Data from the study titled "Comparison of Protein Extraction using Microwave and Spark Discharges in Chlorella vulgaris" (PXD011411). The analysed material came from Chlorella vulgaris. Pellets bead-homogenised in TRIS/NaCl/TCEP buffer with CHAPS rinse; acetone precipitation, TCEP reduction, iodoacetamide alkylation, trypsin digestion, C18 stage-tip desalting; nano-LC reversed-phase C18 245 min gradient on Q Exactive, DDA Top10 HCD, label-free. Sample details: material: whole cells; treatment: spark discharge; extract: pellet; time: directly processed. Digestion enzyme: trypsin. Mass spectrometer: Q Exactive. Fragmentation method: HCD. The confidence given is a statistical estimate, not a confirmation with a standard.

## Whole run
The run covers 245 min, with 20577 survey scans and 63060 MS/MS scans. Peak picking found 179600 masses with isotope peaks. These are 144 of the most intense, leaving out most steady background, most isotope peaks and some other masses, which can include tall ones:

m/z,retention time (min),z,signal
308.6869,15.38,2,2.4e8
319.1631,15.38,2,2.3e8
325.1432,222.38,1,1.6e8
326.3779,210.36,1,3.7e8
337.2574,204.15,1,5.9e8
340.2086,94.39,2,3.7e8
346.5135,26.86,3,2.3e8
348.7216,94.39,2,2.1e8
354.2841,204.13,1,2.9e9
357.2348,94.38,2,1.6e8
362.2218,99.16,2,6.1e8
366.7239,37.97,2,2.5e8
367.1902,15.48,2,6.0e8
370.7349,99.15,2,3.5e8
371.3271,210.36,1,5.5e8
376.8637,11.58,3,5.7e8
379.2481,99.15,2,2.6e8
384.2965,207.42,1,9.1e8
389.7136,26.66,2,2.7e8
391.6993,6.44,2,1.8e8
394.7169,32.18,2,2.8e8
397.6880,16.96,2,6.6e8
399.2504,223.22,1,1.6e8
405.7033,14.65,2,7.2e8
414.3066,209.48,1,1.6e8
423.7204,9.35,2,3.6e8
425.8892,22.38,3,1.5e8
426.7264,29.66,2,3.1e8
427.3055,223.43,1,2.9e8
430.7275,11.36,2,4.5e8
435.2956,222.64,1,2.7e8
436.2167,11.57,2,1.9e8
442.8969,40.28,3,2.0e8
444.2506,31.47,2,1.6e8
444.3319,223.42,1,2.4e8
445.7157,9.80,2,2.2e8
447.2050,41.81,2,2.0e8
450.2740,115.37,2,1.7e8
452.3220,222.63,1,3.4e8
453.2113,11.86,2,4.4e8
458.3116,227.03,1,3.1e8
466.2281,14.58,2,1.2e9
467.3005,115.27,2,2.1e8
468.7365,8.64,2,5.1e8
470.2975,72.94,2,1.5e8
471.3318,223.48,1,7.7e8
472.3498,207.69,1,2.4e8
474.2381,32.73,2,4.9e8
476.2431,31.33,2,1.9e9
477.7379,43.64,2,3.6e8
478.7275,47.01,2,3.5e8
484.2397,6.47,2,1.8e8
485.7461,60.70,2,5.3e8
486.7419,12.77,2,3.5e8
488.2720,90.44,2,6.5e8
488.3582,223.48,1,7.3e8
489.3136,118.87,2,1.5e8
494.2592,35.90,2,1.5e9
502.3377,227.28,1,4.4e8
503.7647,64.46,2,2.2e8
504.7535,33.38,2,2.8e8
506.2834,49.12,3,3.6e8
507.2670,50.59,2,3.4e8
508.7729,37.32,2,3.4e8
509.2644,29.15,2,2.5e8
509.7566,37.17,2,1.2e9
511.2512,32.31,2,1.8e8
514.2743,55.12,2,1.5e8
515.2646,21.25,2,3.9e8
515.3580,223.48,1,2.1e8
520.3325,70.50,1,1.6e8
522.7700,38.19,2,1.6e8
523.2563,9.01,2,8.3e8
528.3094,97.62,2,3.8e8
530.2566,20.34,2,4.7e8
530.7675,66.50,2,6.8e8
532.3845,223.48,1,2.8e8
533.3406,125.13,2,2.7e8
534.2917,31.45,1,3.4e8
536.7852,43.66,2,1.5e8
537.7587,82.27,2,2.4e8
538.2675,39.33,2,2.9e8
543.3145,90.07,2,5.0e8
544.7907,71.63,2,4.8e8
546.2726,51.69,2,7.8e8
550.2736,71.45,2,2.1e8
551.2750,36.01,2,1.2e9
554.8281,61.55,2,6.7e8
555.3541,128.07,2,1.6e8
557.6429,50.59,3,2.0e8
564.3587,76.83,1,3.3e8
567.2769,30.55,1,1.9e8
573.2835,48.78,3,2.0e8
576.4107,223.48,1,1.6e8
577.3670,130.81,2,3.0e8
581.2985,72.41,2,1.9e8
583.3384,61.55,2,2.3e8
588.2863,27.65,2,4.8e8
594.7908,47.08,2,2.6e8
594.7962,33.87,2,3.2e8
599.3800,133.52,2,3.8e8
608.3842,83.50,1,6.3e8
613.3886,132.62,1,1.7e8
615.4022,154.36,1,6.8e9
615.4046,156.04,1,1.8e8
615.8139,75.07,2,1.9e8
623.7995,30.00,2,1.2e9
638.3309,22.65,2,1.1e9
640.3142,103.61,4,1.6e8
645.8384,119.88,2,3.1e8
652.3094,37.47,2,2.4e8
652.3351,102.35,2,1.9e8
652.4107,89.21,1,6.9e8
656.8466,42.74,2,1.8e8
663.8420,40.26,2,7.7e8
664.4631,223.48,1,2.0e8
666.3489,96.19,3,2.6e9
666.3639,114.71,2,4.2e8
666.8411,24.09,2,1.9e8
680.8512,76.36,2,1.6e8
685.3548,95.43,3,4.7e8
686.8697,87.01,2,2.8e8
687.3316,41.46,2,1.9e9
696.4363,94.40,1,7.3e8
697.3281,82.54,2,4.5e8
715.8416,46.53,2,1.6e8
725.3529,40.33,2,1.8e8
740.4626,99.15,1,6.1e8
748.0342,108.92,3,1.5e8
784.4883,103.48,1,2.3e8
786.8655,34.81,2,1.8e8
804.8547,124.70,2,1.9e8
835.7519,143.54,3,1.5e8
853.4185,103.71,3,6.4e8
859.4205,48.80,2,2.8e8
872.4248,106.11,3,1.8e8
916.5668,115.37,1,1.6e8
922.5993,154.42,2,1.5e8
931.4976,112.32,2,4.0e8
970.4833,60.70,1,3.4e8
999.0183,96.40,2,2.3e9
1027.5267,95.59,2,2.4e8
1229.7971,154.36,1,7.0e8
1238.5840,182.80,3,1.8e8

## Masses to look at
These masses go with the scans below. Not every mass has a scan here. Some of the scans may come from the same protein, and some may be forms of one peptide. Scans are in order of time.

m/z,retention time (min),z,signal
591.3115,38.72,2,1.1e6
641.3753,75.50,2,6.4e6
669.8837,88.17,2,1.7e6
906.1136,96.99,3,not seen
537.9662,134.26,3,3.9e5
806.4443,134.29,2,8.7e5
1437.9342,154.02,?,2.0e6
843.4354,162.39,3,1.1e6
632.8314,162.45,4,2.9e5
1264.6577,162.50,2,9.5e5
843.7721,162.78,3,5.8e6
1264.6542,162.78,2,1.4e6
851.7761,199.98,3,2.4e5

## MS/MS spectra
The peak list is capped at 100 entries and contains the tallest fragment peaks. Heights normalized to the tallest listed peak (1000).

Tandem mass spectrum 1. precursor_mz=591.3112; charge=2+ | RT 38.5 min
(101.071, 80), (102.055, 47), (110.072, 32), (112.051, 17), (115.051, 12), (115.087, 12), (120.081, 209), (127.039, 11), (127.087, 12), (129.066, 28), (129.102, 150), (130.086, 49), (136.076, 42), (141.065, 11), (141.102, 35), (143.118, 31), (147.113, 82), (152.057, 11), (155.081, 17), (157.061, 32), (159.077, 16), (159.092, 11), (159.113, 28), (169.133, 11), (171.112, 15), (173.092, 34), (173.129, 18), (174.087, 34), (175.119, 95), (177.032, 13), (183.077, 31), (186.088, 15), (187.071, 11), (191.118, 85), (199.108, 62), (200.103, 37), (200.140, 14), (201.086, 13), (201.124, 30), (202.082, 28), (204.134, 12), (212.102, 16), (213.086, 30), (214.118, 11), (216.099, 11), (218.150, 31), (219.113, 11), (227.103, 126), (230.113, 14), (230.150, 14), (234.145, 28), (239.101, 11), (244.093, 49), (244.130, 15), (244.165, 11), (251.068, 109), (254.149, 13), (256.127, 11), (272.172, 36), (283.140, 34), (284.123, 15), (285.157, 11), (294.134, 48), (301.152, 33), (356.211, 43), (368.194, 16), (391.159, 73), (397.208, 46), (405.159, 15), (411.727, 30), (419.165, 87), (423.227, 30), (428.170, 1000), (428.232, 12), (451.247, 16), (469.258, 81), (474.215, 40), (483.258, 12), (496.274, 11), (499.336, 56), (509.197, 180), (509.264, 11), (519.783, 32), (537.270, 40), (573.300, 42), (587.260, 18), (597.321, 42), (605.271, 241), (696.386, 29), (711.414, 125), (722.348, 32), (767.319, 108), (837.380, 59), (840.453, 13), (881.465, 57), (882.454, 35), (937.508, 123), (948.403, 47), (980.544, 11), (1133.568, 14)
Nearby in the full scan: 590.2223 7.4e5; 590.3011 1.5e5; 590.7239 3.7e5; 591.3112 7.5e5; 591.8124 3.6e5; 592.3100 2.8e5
Plausible peptides: {"NSVNAVTVYSK": "90%"}
Peak identities:
- y1-H2O, 129.102
- y1-NH3, 130.086
- Imm-Y, 136.076
- y1, 147.113
- a2, 174.087
- b2, 202.082
- y2, 234.145
- b3-H2O, 283.140
- b3-NH3, 284.123
- b3, 301.152
- y3, 397.208
- y4, 496.274
- y5, 597.321
- y6, 696.386
- y8, 881.465
- y9, 980.544

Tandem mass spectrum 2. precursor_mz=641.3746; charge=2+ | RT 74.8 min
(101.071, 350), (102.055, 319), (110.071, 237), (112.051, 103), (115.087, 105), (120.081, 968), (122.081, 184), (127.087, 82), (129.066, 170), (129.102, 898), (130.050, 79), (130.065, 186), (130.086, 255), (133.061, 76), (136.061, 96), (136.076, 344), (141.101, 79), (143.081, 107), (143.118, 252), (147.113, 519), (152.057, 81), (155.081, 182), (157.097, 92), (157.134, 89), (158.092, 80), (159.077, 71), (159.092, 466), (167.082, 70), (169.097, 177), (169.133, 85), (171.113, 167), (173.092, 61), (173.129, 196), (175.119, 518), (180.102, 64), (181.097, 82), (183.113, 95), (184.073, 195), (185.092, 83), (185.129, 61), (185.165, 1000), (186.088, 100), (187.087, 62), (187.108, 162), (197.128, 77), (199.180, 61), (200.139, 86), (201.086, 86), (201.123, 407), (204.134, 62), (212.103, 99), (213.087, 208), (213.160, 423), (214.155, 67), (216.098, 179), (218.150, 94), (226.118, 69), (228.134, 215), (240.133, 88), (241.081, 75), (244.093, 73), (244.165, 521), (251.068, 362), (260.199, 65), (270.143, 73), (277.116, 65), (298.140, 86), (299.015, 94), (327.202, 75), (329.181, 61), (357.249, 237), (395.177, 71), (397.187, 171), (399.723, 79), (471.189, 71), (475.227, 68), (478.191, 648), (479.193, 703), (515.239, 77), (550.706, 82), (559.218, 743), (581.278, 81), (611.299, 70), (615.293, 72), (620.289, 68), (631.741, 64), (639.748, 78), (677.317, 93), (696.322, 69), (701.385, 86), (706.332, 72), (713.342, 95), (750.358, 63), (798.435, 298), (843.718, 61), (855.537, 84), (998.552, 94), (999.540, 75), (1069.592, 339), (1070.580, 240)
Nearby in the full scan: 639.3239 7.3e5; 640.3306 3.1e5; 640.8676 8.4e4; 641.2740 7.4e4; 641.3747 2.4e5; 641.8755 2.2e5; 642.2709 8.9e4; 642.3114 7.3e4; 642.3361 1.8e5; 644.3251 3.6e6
Plausible peptides: {"IVAGEENLVLPK": "99%"}
Peak identities:
- Imm-E, 102.055
- y1-H2O, 129.102
- y1-NH3, 130.086
- y1, 147.113
- a2, 185.165
- b2, 213.160
- y2, 244.165
- y3, 357.249
- b7-NH3, 696.322
- b7, 713.342
- y9, 998.552
- y10, 1069.592

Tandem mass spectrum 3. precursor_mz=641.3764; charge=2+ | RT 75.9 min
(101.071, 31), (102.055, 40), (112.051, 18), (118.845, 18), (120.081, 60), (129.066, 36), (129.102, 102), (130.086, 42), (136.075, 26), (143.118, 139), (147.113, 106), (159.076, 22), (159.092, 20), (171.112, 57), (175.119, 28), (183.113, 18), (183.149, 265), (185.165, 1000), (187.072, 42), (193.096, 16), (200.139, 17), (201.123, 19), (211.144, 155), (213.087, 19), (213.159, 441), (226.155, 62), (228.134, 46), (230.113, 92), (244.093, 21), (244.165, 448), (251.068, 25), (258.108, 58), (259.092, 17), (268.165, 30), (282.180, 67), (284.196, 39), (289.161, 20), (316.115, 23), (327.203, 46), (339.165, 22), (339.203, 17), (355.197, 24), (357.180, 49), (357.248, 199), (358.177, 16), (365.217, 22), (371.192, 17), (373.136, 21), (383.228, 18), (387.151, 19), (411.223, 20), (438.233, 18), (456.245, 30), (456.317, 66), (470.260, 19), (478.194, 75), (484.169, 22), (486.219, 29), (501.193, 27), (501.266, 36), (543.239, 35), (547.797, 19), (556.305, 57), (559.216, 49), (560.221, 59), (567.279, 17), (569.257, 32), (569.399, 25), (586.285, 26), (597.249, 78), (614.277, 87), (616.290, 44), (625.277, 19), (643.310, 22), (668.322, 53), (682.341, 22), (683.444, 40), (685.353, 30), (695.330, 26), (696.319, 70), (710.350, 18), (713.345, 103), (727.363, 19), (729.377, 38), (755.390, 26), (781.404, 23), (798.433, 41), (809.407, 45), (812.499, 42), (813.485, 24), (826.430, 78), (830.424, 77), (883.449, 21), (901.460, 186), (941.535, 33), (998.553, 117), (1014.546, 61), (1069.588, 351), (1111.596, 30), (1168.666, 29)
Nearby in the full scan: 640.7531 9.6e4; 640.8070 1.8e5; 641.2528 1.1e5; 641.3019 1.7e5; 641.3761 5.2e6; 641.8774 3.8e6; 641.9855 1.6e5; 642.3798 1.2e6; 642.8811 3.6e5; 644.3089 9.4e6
The same precursor as scan 2. Recurring here: that scan's b2, b7, y1, y2, y3, y9 and y10.
Plausible peptides: {"IVAGEENLVLPK": "99%"}
Peak identities:
- int AG-CO, 101.071
- Imm-E, 102.055
- int AG, 129.066
- y1-H2O, 129.102
- y1-NH3, 130.086
- y1, 147.113
- int GE-CO, 159.076
- int LP-CO, 183.149
- a2, 185.165
- int GE, 187.072
- int NL-CO, 200.139
- int LP, 211.144
- b2, 213.159
- y2-H2O, 226.155
- int NL, 228.134
- int EN, 244.093
- y2, 244.165
- int AGE, 258.108
- int EE, 259.092
- b3, 284.196
- int GEE, 316.115
- int NLV, 327.203
- y3, 357.248
- int EEN, 373.136
- int AGEE, 387.151
- int ENLV, 456.245
- y4, 456.317
- b5, 470.260
- int EENL, 486.219
- y5, 569.399
- y6, 683.444
- a7, 685.353
- b7-H2O, 695.330
- b7-NH3, 696.319
- b7, 713.345
- a8, 798.433
- b8-NH3, 809.407
- b8, 826.430
- y8, 941.535
- y9, 998.553
- y10, 1069.588
- y11, 1168.666
Apparently also in the isolation window: GIPLATLDEQPK/2 at m/z 641.35, with b2 171.112, b3 268.165, y4 501.266, y5 616.290, y6 729.377, y7 830.424, y8 901.460, y9 1014.546, y10 1111.596

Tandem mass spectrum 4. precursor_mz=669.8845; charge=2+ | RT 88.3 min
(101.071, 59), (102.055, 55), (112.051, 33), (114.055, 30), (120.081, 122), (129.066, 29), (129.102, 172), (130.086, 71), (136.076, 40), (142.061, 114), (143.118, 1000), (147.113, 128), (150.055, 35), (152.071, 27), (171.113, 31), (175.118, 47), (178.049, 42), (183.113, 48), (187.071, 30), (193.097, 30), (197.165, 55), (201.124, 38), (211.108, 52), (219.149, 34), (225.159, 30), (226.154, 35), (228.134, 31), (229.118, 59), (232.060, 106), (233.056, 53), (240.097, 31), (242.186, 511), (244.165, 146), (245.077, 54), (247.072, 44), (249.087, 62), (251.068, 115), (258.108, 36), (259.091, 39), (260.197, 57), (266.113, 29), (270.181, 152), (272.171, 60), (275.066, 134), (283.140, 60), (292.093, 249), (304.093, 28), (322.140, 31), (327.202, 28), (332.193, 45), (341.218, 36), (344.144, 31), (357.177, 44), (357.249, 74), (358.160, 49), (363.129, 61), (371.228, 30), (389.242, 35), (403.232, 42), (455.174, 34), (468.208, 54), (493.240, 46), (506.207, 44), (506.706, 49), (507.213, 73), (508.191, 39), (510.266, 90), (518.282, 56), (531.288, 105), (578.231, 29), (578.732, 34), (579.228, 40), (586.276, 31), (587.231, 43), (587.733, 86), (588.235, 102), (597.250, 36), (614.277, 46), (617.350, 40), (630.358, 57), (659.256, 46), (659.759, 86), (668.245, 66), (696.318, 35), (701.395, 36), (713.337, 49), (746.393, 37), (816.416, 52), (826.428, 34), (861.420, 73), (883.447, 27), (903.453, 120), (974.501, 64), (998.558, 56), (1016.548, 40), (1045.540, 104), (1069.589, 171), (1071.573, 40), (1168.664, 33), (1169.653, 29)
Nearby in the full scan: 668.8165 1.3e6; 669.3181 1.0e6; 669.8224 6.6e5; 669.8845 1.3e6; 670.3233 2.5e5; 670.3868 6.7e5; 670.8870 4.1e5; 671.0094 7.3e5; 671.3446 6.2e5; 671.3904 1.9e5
Against scan 3, the neutral mass is about 57.02 Da heavier. Shared peaks include that scan's y1, y2, y3, y9, y10 and y11. Moved by the same mass: that scan's b2 to 270.181, b3 to 341.218, b8 to 883.447.
Plausible peptides: {"[Carbamidomethyl]-IVAGEENLVLPK": "85%", "something else": "15%"}
Peak identities:
- Imm-E, 102.055
- y1-H2O, 129.102
- y1-NH3, 130.086
- a1, 143.118
- y1, 147.113
- b1, 171.113
- y2-H2O, 226.154
- int VAG, 228.134
- int AGE-H2O, 240.097
- a2, 242.186
- y2, 244.165
- int AGE, 258.108
- b2, 270.181
- int NLV, 327.202
- b3, 341.218
- int ENL, 357.177
- y3, 357.249
- b8, 883.447
- y9, 998.558
- y10, 1069.589
- y11, 1168.664

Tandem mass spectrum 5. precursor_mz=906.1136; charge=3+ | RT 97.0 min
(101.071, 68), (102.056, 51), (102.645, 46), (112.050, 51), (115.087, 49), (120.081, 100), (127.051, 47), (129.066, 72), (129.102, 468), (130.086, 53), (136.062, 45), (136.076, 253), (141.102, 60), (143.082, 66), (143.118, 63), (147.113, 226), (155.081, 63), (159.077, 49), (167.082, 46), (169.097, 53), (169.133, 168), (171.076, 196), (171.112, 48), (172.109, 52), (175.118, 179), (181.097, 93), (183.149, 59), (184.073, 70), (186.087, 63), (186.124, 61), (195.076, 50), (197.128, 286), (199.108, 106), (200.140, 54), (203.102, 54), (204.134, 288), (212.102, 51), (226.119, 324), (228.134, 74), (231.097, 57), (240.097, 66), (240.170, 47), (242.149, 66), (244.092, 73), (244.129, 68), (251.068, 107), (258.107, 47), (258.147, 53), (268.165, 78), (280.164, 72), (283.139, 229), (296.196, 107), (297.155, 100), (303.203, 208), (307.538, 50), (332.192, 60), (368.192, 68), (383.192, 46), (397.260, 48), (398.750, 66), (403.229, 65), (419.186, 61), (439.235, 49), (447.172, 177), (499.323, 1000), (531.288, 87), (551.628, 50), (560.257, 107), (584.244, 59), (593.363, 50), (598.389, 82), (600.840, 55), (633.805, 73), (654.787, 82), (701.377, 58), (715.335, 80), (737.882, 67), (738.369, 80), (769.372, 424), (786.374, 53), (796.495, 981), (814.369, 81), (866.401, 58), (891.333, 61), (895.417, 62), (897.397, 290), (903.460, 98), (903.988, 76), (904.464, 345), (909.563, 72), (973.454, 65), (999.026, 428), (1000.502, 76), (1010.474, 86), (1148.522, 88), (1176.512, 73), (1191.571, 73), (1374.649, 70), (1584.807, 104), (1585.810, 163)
Plausible peptides: {"STEELDSM[Oxidation]PGAAAGGGTEQLPTVPVVGK with an M+2 precursor": "85%", "something else": "15%"}
Peak identities:
- Imm-Q, 101.071
- Imm-E, 102.056
- y1-H2O, 129.102
- y1-NH3, 130.086
- y1, 147.113
- b2-H2O, 171.076
- int AGG, 186.087
- y2-H2O, 186.124
- y2, 204.134
- int PGA, 226.119
- int VPV, 296.196
- int PGAA, 297.155
- y3, 303.203
- int PGAAA, 368.192
- y8++, 398.750
- b4, 447.172
- y5, 499.323
- b5, 560.257
- int PTVPVV, 593.363
- y6, 598.389
- y8, 796.495
- b8-H2O, 891.333

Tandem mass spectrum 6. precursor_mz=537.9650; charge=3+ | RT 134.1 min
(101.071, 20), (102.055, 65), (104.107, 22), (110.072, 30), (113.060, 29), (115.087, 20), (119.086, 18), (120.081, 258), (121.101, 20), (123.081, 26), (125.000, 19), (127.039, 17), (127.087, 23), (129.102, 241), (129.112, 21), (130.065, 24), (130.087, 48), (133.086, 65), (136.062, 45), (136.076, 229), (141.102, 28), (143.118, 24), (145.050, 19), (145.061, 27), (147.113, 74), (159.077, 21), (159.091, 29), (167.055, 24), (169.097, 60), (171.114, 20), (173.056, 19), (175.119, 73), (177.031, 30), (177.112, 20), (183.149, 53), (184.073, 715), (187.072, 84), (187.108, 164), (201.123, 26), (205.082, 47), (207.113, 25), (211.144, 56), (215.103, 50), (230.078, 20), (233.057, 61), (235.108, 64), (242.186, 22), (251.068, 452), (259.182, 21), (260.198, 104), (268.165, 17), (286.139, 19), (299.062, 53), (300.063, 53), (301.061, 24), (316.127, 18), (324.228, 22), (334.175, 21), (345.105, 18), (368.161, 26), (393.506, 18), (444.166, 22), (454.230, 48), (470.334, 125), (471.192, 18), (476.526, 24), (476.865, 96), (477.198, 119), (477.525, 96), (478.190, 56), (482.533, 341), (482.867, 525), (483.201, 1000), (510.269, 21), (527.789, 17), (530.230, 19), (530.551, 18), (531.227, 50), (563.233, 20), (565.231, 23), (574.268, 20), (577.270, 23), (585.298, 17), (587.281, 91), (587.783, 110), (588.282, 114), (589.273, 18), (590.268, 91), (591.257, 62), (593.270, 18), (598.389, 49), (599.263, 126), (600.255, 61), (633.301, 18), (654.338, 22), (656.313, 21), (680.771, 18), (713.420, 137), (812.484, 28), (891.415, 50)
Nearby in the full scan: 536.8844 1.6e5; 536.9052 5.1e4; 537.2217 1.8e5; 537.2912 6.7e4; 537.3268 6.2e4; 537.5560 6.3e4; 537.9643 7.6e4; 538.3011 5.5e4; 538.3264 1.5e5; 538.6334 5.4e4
Plausible peptides: {"YAVFGYVVDGAPLLK": "99%"}
Peak identities:
- Imm-F, 120.081
- y1-H2O, 129.102
- y1-NH3, 130.087
- Imm-Y, 136.076
- y1, 147.113
- a2, 207.113
- b2, 235.108
- y2-H2O, 242.186
- y2, 260.198
- b3, 334.175
- y4, 470.334
- y6, 598.389
- y7, 713.420
- y8, 812.484

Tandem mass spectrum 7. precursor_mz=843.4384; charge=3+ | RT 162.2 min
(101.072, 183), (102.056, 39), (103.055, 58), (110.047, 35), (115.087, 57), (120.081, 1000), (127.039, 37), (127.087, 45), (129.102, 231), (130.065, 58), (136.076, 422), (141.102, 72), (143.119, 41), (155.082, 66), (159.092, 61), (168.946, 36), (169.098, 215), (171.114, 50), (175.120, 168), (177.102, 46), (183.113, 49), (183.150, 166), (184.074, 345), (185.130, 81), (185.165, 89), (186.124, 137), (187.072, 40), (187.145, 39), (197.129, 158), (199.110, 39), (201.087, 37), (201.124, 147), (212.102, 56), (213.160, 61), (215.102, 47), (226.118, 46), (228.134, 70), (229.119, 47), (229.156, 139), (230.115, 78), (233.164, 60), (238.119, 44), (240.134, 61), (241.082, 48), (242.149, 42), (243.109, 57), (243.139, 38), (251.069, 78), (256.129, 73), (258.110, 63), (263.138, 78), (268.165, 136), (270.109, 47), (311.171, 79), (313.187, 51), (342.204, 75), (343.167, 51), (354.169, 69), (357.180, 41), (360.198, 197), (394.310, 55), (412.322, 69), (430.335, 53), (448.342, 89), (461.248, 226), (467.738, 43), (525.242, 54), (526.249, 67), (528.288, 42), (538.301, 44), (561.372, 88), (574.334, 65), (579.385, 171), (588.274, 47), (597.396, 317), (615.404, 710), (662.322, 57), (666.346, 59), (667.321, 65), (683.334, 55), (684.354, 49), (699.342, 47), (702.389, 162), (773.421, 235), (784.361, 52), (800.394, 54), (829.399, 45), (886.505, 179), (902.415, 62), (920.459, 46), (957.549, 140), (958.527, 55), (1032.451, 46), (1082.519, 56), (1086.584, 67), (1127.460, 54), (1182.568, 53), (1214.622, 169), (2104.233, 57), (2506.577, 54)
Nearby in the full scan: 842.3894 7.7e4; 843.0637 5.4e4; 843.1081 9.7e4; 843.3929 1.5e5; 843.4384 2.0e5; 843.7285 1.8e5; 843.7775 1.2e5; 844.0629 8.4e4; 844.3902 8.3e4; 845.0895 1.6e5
Plausible peptides: {"VLELDNIADGSSVQEALAQITGQR with an M+1 precursor": "99%"}
Peak identities:
- Imm-Q, 101.072
- Imm-E, 102.056
- y1, 175.120
- a2, 185.165
- b2, 213.160
- int LAQ, 313.187
- b3, 342.204
- y3-NH3, 343.167
- y3, 360.198
- y4, 461.248
- y5, 574.334
- b6-H2O, 666.346
- b6-NH3, 667.321
- b6, 684.354
- y6, 702.389
- y7, 773.421
- y8, 886.505
- y9, 957.549
- y10, 1086.584
- y23++, 1214.622

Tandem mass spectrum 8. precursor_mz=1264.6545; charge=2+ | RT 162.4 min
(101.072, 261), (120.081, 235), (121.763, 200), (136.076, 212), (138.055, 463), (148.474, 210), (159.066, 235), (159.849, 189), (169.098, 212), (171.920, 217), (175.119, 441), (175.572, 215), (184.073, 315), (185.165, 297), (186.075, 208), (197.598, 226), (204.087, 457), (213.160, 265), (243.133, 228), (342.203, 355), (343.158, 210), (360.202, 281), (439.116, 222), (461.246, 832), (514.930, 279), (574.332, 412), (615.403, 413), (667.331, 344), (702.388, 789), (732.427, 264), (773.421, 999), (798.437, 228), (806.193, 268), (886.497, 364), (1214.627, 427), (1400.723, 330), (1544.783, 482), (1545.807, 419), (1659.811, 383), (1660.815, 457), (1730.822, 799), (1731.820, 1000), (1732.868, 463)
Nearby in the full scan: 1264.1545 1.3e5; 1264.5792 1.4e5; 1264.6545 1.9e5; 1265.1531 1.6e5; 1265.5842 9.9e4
Plausible peptides: {"VLELDNIADGSSVQEALAQITGQR with an M+1 precursor": "95%"}
Peak identities:
- Imm-Q, 101.072
- y1, 175.119
- a2, 185.165
- b2, 213.160
- int LE, 243.133
- b3, 342.203
- int LDN, 343.158
- y3, 360.202
- y4, 461.246
- y5, 574.332
- b6-NH3, 667.331
- y6, 702.388
- y7, 773.421
- y8, 886.497
- y11, 1214.627
- y13, 1400.723
- y15, 1544.783
- y16, 1659.811
- y16 iso1, 1660.815

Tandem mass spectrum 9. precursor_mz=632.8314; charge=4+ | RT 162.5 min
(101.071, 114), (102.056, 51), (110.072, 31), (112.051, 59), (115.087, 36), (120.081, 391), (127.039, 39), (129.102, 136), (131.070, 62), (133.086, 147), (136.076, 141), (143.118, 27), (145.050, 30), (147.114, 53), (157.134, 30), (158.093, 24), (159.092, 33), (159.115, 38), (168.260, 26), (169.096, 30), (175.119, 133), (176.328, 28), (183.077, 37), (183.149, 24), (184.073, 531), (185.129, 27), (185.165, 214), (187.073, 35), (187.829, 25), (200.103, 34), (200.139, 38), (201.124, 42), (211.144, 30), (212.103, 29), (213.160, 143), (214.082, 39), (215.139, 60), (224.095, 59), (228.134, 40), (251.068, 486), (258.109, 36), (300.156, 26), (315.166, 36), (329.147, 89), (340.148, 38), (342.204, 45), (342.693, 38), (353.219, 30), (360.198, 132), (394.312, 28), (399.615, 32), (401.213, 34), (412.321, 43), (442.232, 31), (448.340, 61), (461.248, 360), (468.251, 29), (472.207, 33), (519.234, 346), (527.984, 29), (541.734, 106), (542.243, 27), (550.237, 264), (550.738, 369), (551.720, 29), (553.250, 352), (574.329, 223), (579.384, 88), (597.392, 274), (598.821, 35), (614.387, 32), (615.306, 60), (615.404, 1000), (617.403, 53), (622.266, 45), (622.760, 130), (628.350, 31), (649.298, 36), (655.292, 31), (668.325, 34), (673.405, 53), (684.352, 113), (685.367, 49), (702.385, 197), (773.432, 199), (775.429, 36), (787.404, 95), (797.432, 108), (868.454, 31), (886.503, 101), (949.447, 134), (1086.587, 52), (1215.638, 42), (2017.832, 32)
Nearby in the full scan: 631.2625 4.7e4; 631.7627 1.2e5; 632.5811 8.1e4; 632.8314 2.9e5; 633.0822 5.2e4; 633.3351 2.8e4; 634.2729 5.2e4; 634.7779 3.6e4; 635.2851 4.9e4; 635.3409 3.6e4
Plausible peptides: {"VLELDNIADGSSVQEALAQITGQR with an M+1 precursor": "95%"}
Peak identities:
- Imm-Q, 101.071
- Imm-E, 102.056
- y1-NH3, 158.093
- y1, 175.119
- a2, 185.165
- b2, 213.160
- int IAD, 300.156
- int SVQ, 315.166
- int QEA, 329.147
- b3, 342.204
- y6-H2O++, 342.693
- y3, 360.198
- int QEAL, 442.232
- y4, 461.248
- y5, 574.329
- y11-H2O++, 598.821
- b6, 684.352
- y6-NH3, 685.367
- y6, 702.385
- y7, 773.432
- b7, 797.432
- y8, 886.503
- y10, 1086.587

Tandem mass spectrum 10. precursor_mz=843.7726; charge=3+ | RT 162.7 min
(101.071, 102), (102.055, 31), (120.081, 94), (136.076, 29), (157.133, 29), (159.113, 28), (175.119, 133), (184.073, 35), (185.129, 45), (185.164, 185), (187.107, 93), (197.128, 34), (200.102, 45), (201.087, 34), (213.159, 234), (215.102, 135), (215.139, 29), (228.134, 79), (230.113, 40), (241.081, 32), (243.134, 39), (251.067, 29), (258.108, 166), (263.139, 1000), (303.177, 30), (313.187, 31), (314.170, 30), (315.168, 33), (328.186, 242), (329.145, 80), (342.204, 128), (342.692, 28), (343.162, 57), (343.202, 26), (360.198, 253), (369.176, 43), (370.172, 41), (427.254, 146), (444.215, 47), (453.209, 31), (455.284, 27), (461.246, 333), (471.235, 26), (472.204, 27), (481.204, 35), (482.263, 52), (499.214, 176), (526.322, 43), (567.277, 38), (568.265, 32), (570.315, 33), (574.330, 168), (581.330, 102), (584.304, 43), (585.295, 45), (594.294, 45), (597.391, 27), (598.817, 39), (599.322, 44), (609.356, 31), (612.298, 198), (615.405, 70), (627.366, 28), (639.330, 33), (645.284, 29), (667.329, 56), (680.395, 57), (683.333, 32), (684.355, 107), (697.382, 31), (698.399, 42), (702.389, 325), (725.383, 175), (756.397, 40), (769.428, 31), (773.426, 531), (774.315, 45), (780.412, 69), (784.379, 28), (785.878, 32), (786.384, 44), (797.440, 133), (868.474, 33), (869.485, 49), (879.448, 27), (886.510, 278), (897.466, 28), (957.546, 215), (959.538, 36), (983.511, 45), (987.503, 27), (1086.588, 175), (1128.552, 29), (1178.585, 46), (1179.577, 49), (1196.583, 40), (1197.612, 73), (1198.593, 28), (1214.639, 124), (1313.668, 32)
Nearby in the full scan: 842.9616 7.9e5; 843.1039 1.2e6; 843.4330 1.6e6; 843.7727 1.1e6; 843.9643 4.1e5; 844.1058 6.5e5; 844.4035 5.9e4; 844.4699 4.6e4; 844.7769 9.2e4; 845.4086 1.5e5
Plausible peptides: {"VLELDNIADGSSVQEALAQITGQR with an M+2 precursor": "99%"}
Peak identities:
- Imm-Q, 101.071
- Imm-E, 102.055
- int IA-CO, 157.133
- int SV-CO, 159.113
- y1, 175.119
- int IA, 185.129
- a2, 185.164
- int SV, 187.107
- int IT-H2O, 197.128
- int AQ, 200.102
- int EA, 201.087
- b2, 213.159
- int IT, 215.139
- int NI, 228.134
- int QE-CO, 230.113
- int LE, 243.134
- int QE, 258.108
- y2, 303.177
- int LAQ, 313.187
- int EAL, 314.170
- int SVQ, 315.168
- int QEA, 329.145
- b3, 342.204
- y6-H2O++, 342.692
- int LDN, 343.162
- y3, 360.198
- y4-NH3, 444.215
- b4, 455.284
- y4, 461.246
- int ELDN, 472.204
- b5, 570.315
- y5, 574.330
- y11-H2O++, 598.817
- y11-H2O++ iso1, 599.322
- b6-NH3, 667.329
- b6, 684.355
- y6, 702.389
- y7-NH3, 756.397
- y7, 773.426
- b7-NH3, 780.412
- b7, 797.440
- b8, 868.474
- y8-NH3, 869.485
- y8, 886.510
- y9, 957.546
- b9, 983.511
- y10, 1086.588
- b12-H2O, 1196.583
- y11-NH3, 1197.612
- y11, 1214.639
- b13, 1313.668

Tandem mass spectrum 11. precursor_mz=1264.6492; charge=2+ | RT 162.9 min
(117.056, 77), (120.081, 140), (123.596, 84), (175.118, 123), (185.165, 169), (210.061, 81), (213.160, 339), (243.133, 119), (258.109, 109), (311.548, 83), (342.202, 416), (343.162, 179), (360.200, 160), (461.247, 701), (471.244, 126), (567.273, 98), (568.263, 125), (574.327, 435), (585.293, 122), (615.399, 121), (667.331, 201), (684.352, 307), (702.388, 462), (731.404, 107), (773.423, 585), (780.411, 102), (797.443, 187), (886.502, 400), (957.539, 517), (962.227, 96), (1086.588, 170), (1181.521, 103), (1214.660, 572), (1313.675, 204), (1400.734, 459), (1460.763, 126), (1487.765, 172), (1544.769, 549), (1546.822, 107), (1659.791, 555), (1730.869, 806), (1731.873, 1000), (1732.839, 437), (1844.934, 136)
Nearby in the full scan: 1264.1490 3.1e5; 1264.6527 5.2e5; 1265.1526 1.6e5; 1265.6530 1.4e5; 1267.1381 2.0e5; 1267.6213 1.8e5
Plausible peptides: {"VLELDNIADGSSVQEALAQITGQR with an M+1 precursor": "99%"}
Peak identities:
- y1, 175.118
- a2, 185.165
- b2, 213.160
- int LE, 243.133
- int QE, 258.109
- b3, 342.202
- int LDN, 343.162
- y3, 360.200
- y4, 461.247
- int LELD, 471.244
- y5, 574.327
- b6-NH3, 667.331
- b6, 684.352
- y6, 702.388
- y7, 773.423
- b7-NH3, 780.411
- b7, 797.443
- y8, 886.502
- y9, 957.539
- y10, 1086.588
- y11, 1214.660
- b13, 1313.675
- y13, 1400.734
- y14, 1487.765
- y17, 1730.869
- y17 iso1, 1731.873

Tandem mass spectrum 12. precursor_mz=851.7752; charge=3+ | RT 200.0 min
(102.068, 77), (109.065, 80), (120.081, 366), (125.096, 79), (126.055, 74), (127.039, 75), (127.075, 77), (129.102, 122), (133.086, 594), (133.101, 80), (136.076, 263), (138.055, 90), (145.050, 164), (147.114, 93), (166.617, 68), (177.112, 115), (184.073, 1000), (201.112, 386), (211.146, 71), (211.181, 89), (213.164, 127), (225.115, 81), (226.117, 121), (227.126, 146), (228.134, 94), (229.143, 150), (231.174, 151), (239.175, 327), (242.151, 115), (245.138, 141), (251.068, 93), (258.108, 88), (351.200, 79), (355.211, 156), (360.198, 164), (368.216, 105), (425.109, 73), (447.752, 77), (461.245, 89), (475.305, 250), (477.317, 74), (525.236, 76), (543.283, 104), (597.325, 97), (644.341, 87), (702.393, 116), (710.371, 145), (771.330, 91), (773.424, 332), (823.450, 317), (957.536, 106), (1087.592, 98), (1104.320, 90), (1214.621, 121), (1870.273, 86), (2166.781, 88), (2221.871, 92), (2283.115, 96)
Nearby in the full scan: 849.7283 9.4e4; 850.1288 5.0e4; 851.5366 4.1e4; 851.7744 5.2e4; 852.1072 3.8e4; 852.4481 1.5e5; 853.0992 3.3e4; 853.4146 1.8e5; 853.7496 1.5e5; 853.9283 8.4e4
Plausible peptides: {"[Delta:H(2)C(2)]-VLELDNIADGSSVQEALAQITGQR": "40%", "something else": "60%"}
Peak identities:
- a2, 211.181
- b2, 239.175
- y3, 360.198
- b3, 368.216
- y4, 461.245
- y6, 702.393
- b6, 710.371
- y7, 773.424
- b7, 823.450
- y9, 957.536
- y23++, 1214.621

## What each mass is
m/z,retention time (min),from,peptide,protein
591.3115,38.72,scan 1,NSVNAVTVYSK,Glutaredoxin domain-containing protein (A0A9D4TRC7)
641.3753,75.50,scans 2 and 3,IVAGEENLVLPK,peptidylprolyl isomerase (A0A9D4TM31)
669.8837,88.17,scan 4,[Carbamidomethyl]-IVAGEENLVLPK,peptidylprolyl isomerase (A0A9D4TM31)
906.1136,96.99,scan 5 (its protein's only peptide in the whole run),STEELDSM[Oxidation]PGAAAGGGTEQLPTVPVVGK with an M+2 precursor,Plant synaptotagmin (A0A9D4TGS3) (rests on one peptide)
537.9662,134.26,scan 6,YAVFGYVVDGAPLLK,peptidylprolyl isomerase (A0A9D4TM31)
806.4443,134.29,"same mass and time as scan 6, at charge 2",YAVFGYVVDGAPLLK,peptidylprolyl isomerase (A0A9D4TM31)
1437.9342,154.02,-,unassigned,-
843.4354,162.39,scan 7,VLELDNIADGSSVQEALAQITGQR with an M+1 precursor,Glutaredoxin domain-containing protein (A0A9D4TRC7)
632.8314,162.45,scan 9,VLELDNIADGSSVQEALAQITGQR with an M+1 precursor,Glutaredoxin domain-containing protein (A0A9D4TRC7)
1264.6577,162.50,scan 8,VLELDNIADGSSVQEALAQITGQR with an M+1 precursor,Glutaredoxin domain-containing protein (A0A9D4TRC7)
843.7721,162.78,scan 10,VLELDNIADGSSVQEALAQITGQR with an M+2 precursor,Glutaredoxin domain-containing protein (A0A9D4TRC7)
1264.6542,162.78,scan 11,VLELDNIADGSSVQEALAQITGQR with an M+1 precursor,Glutaredoxin domain-containing protein (A0A9D4TRC7)
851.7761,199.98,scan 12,[Delta:H(2)C(2)]-VLELDNIADGSSVQEALAQITGQR (only a guess),"Glutaredoxin domain-containing protein (A0A9D4TRC7), if the peptide is right"

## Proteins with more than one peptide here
- Scans 1, 7, 8, 9, 10 and 11: 2 peptides of Glutaredoxin domain-containing protein (D9Q98_004137, A0A9D4TRC7). These scans cover residues 66-76 and 98-121 of its 161 residues. Scan 12 may belong here too.
- Scans 2, 3, 4 and 6: 2 peptides of peptidylprolyl isomerase (D9Q98_005486, A0A9D4TM31). These scans cover residues 376-390 and 403-414 of its 414 residues.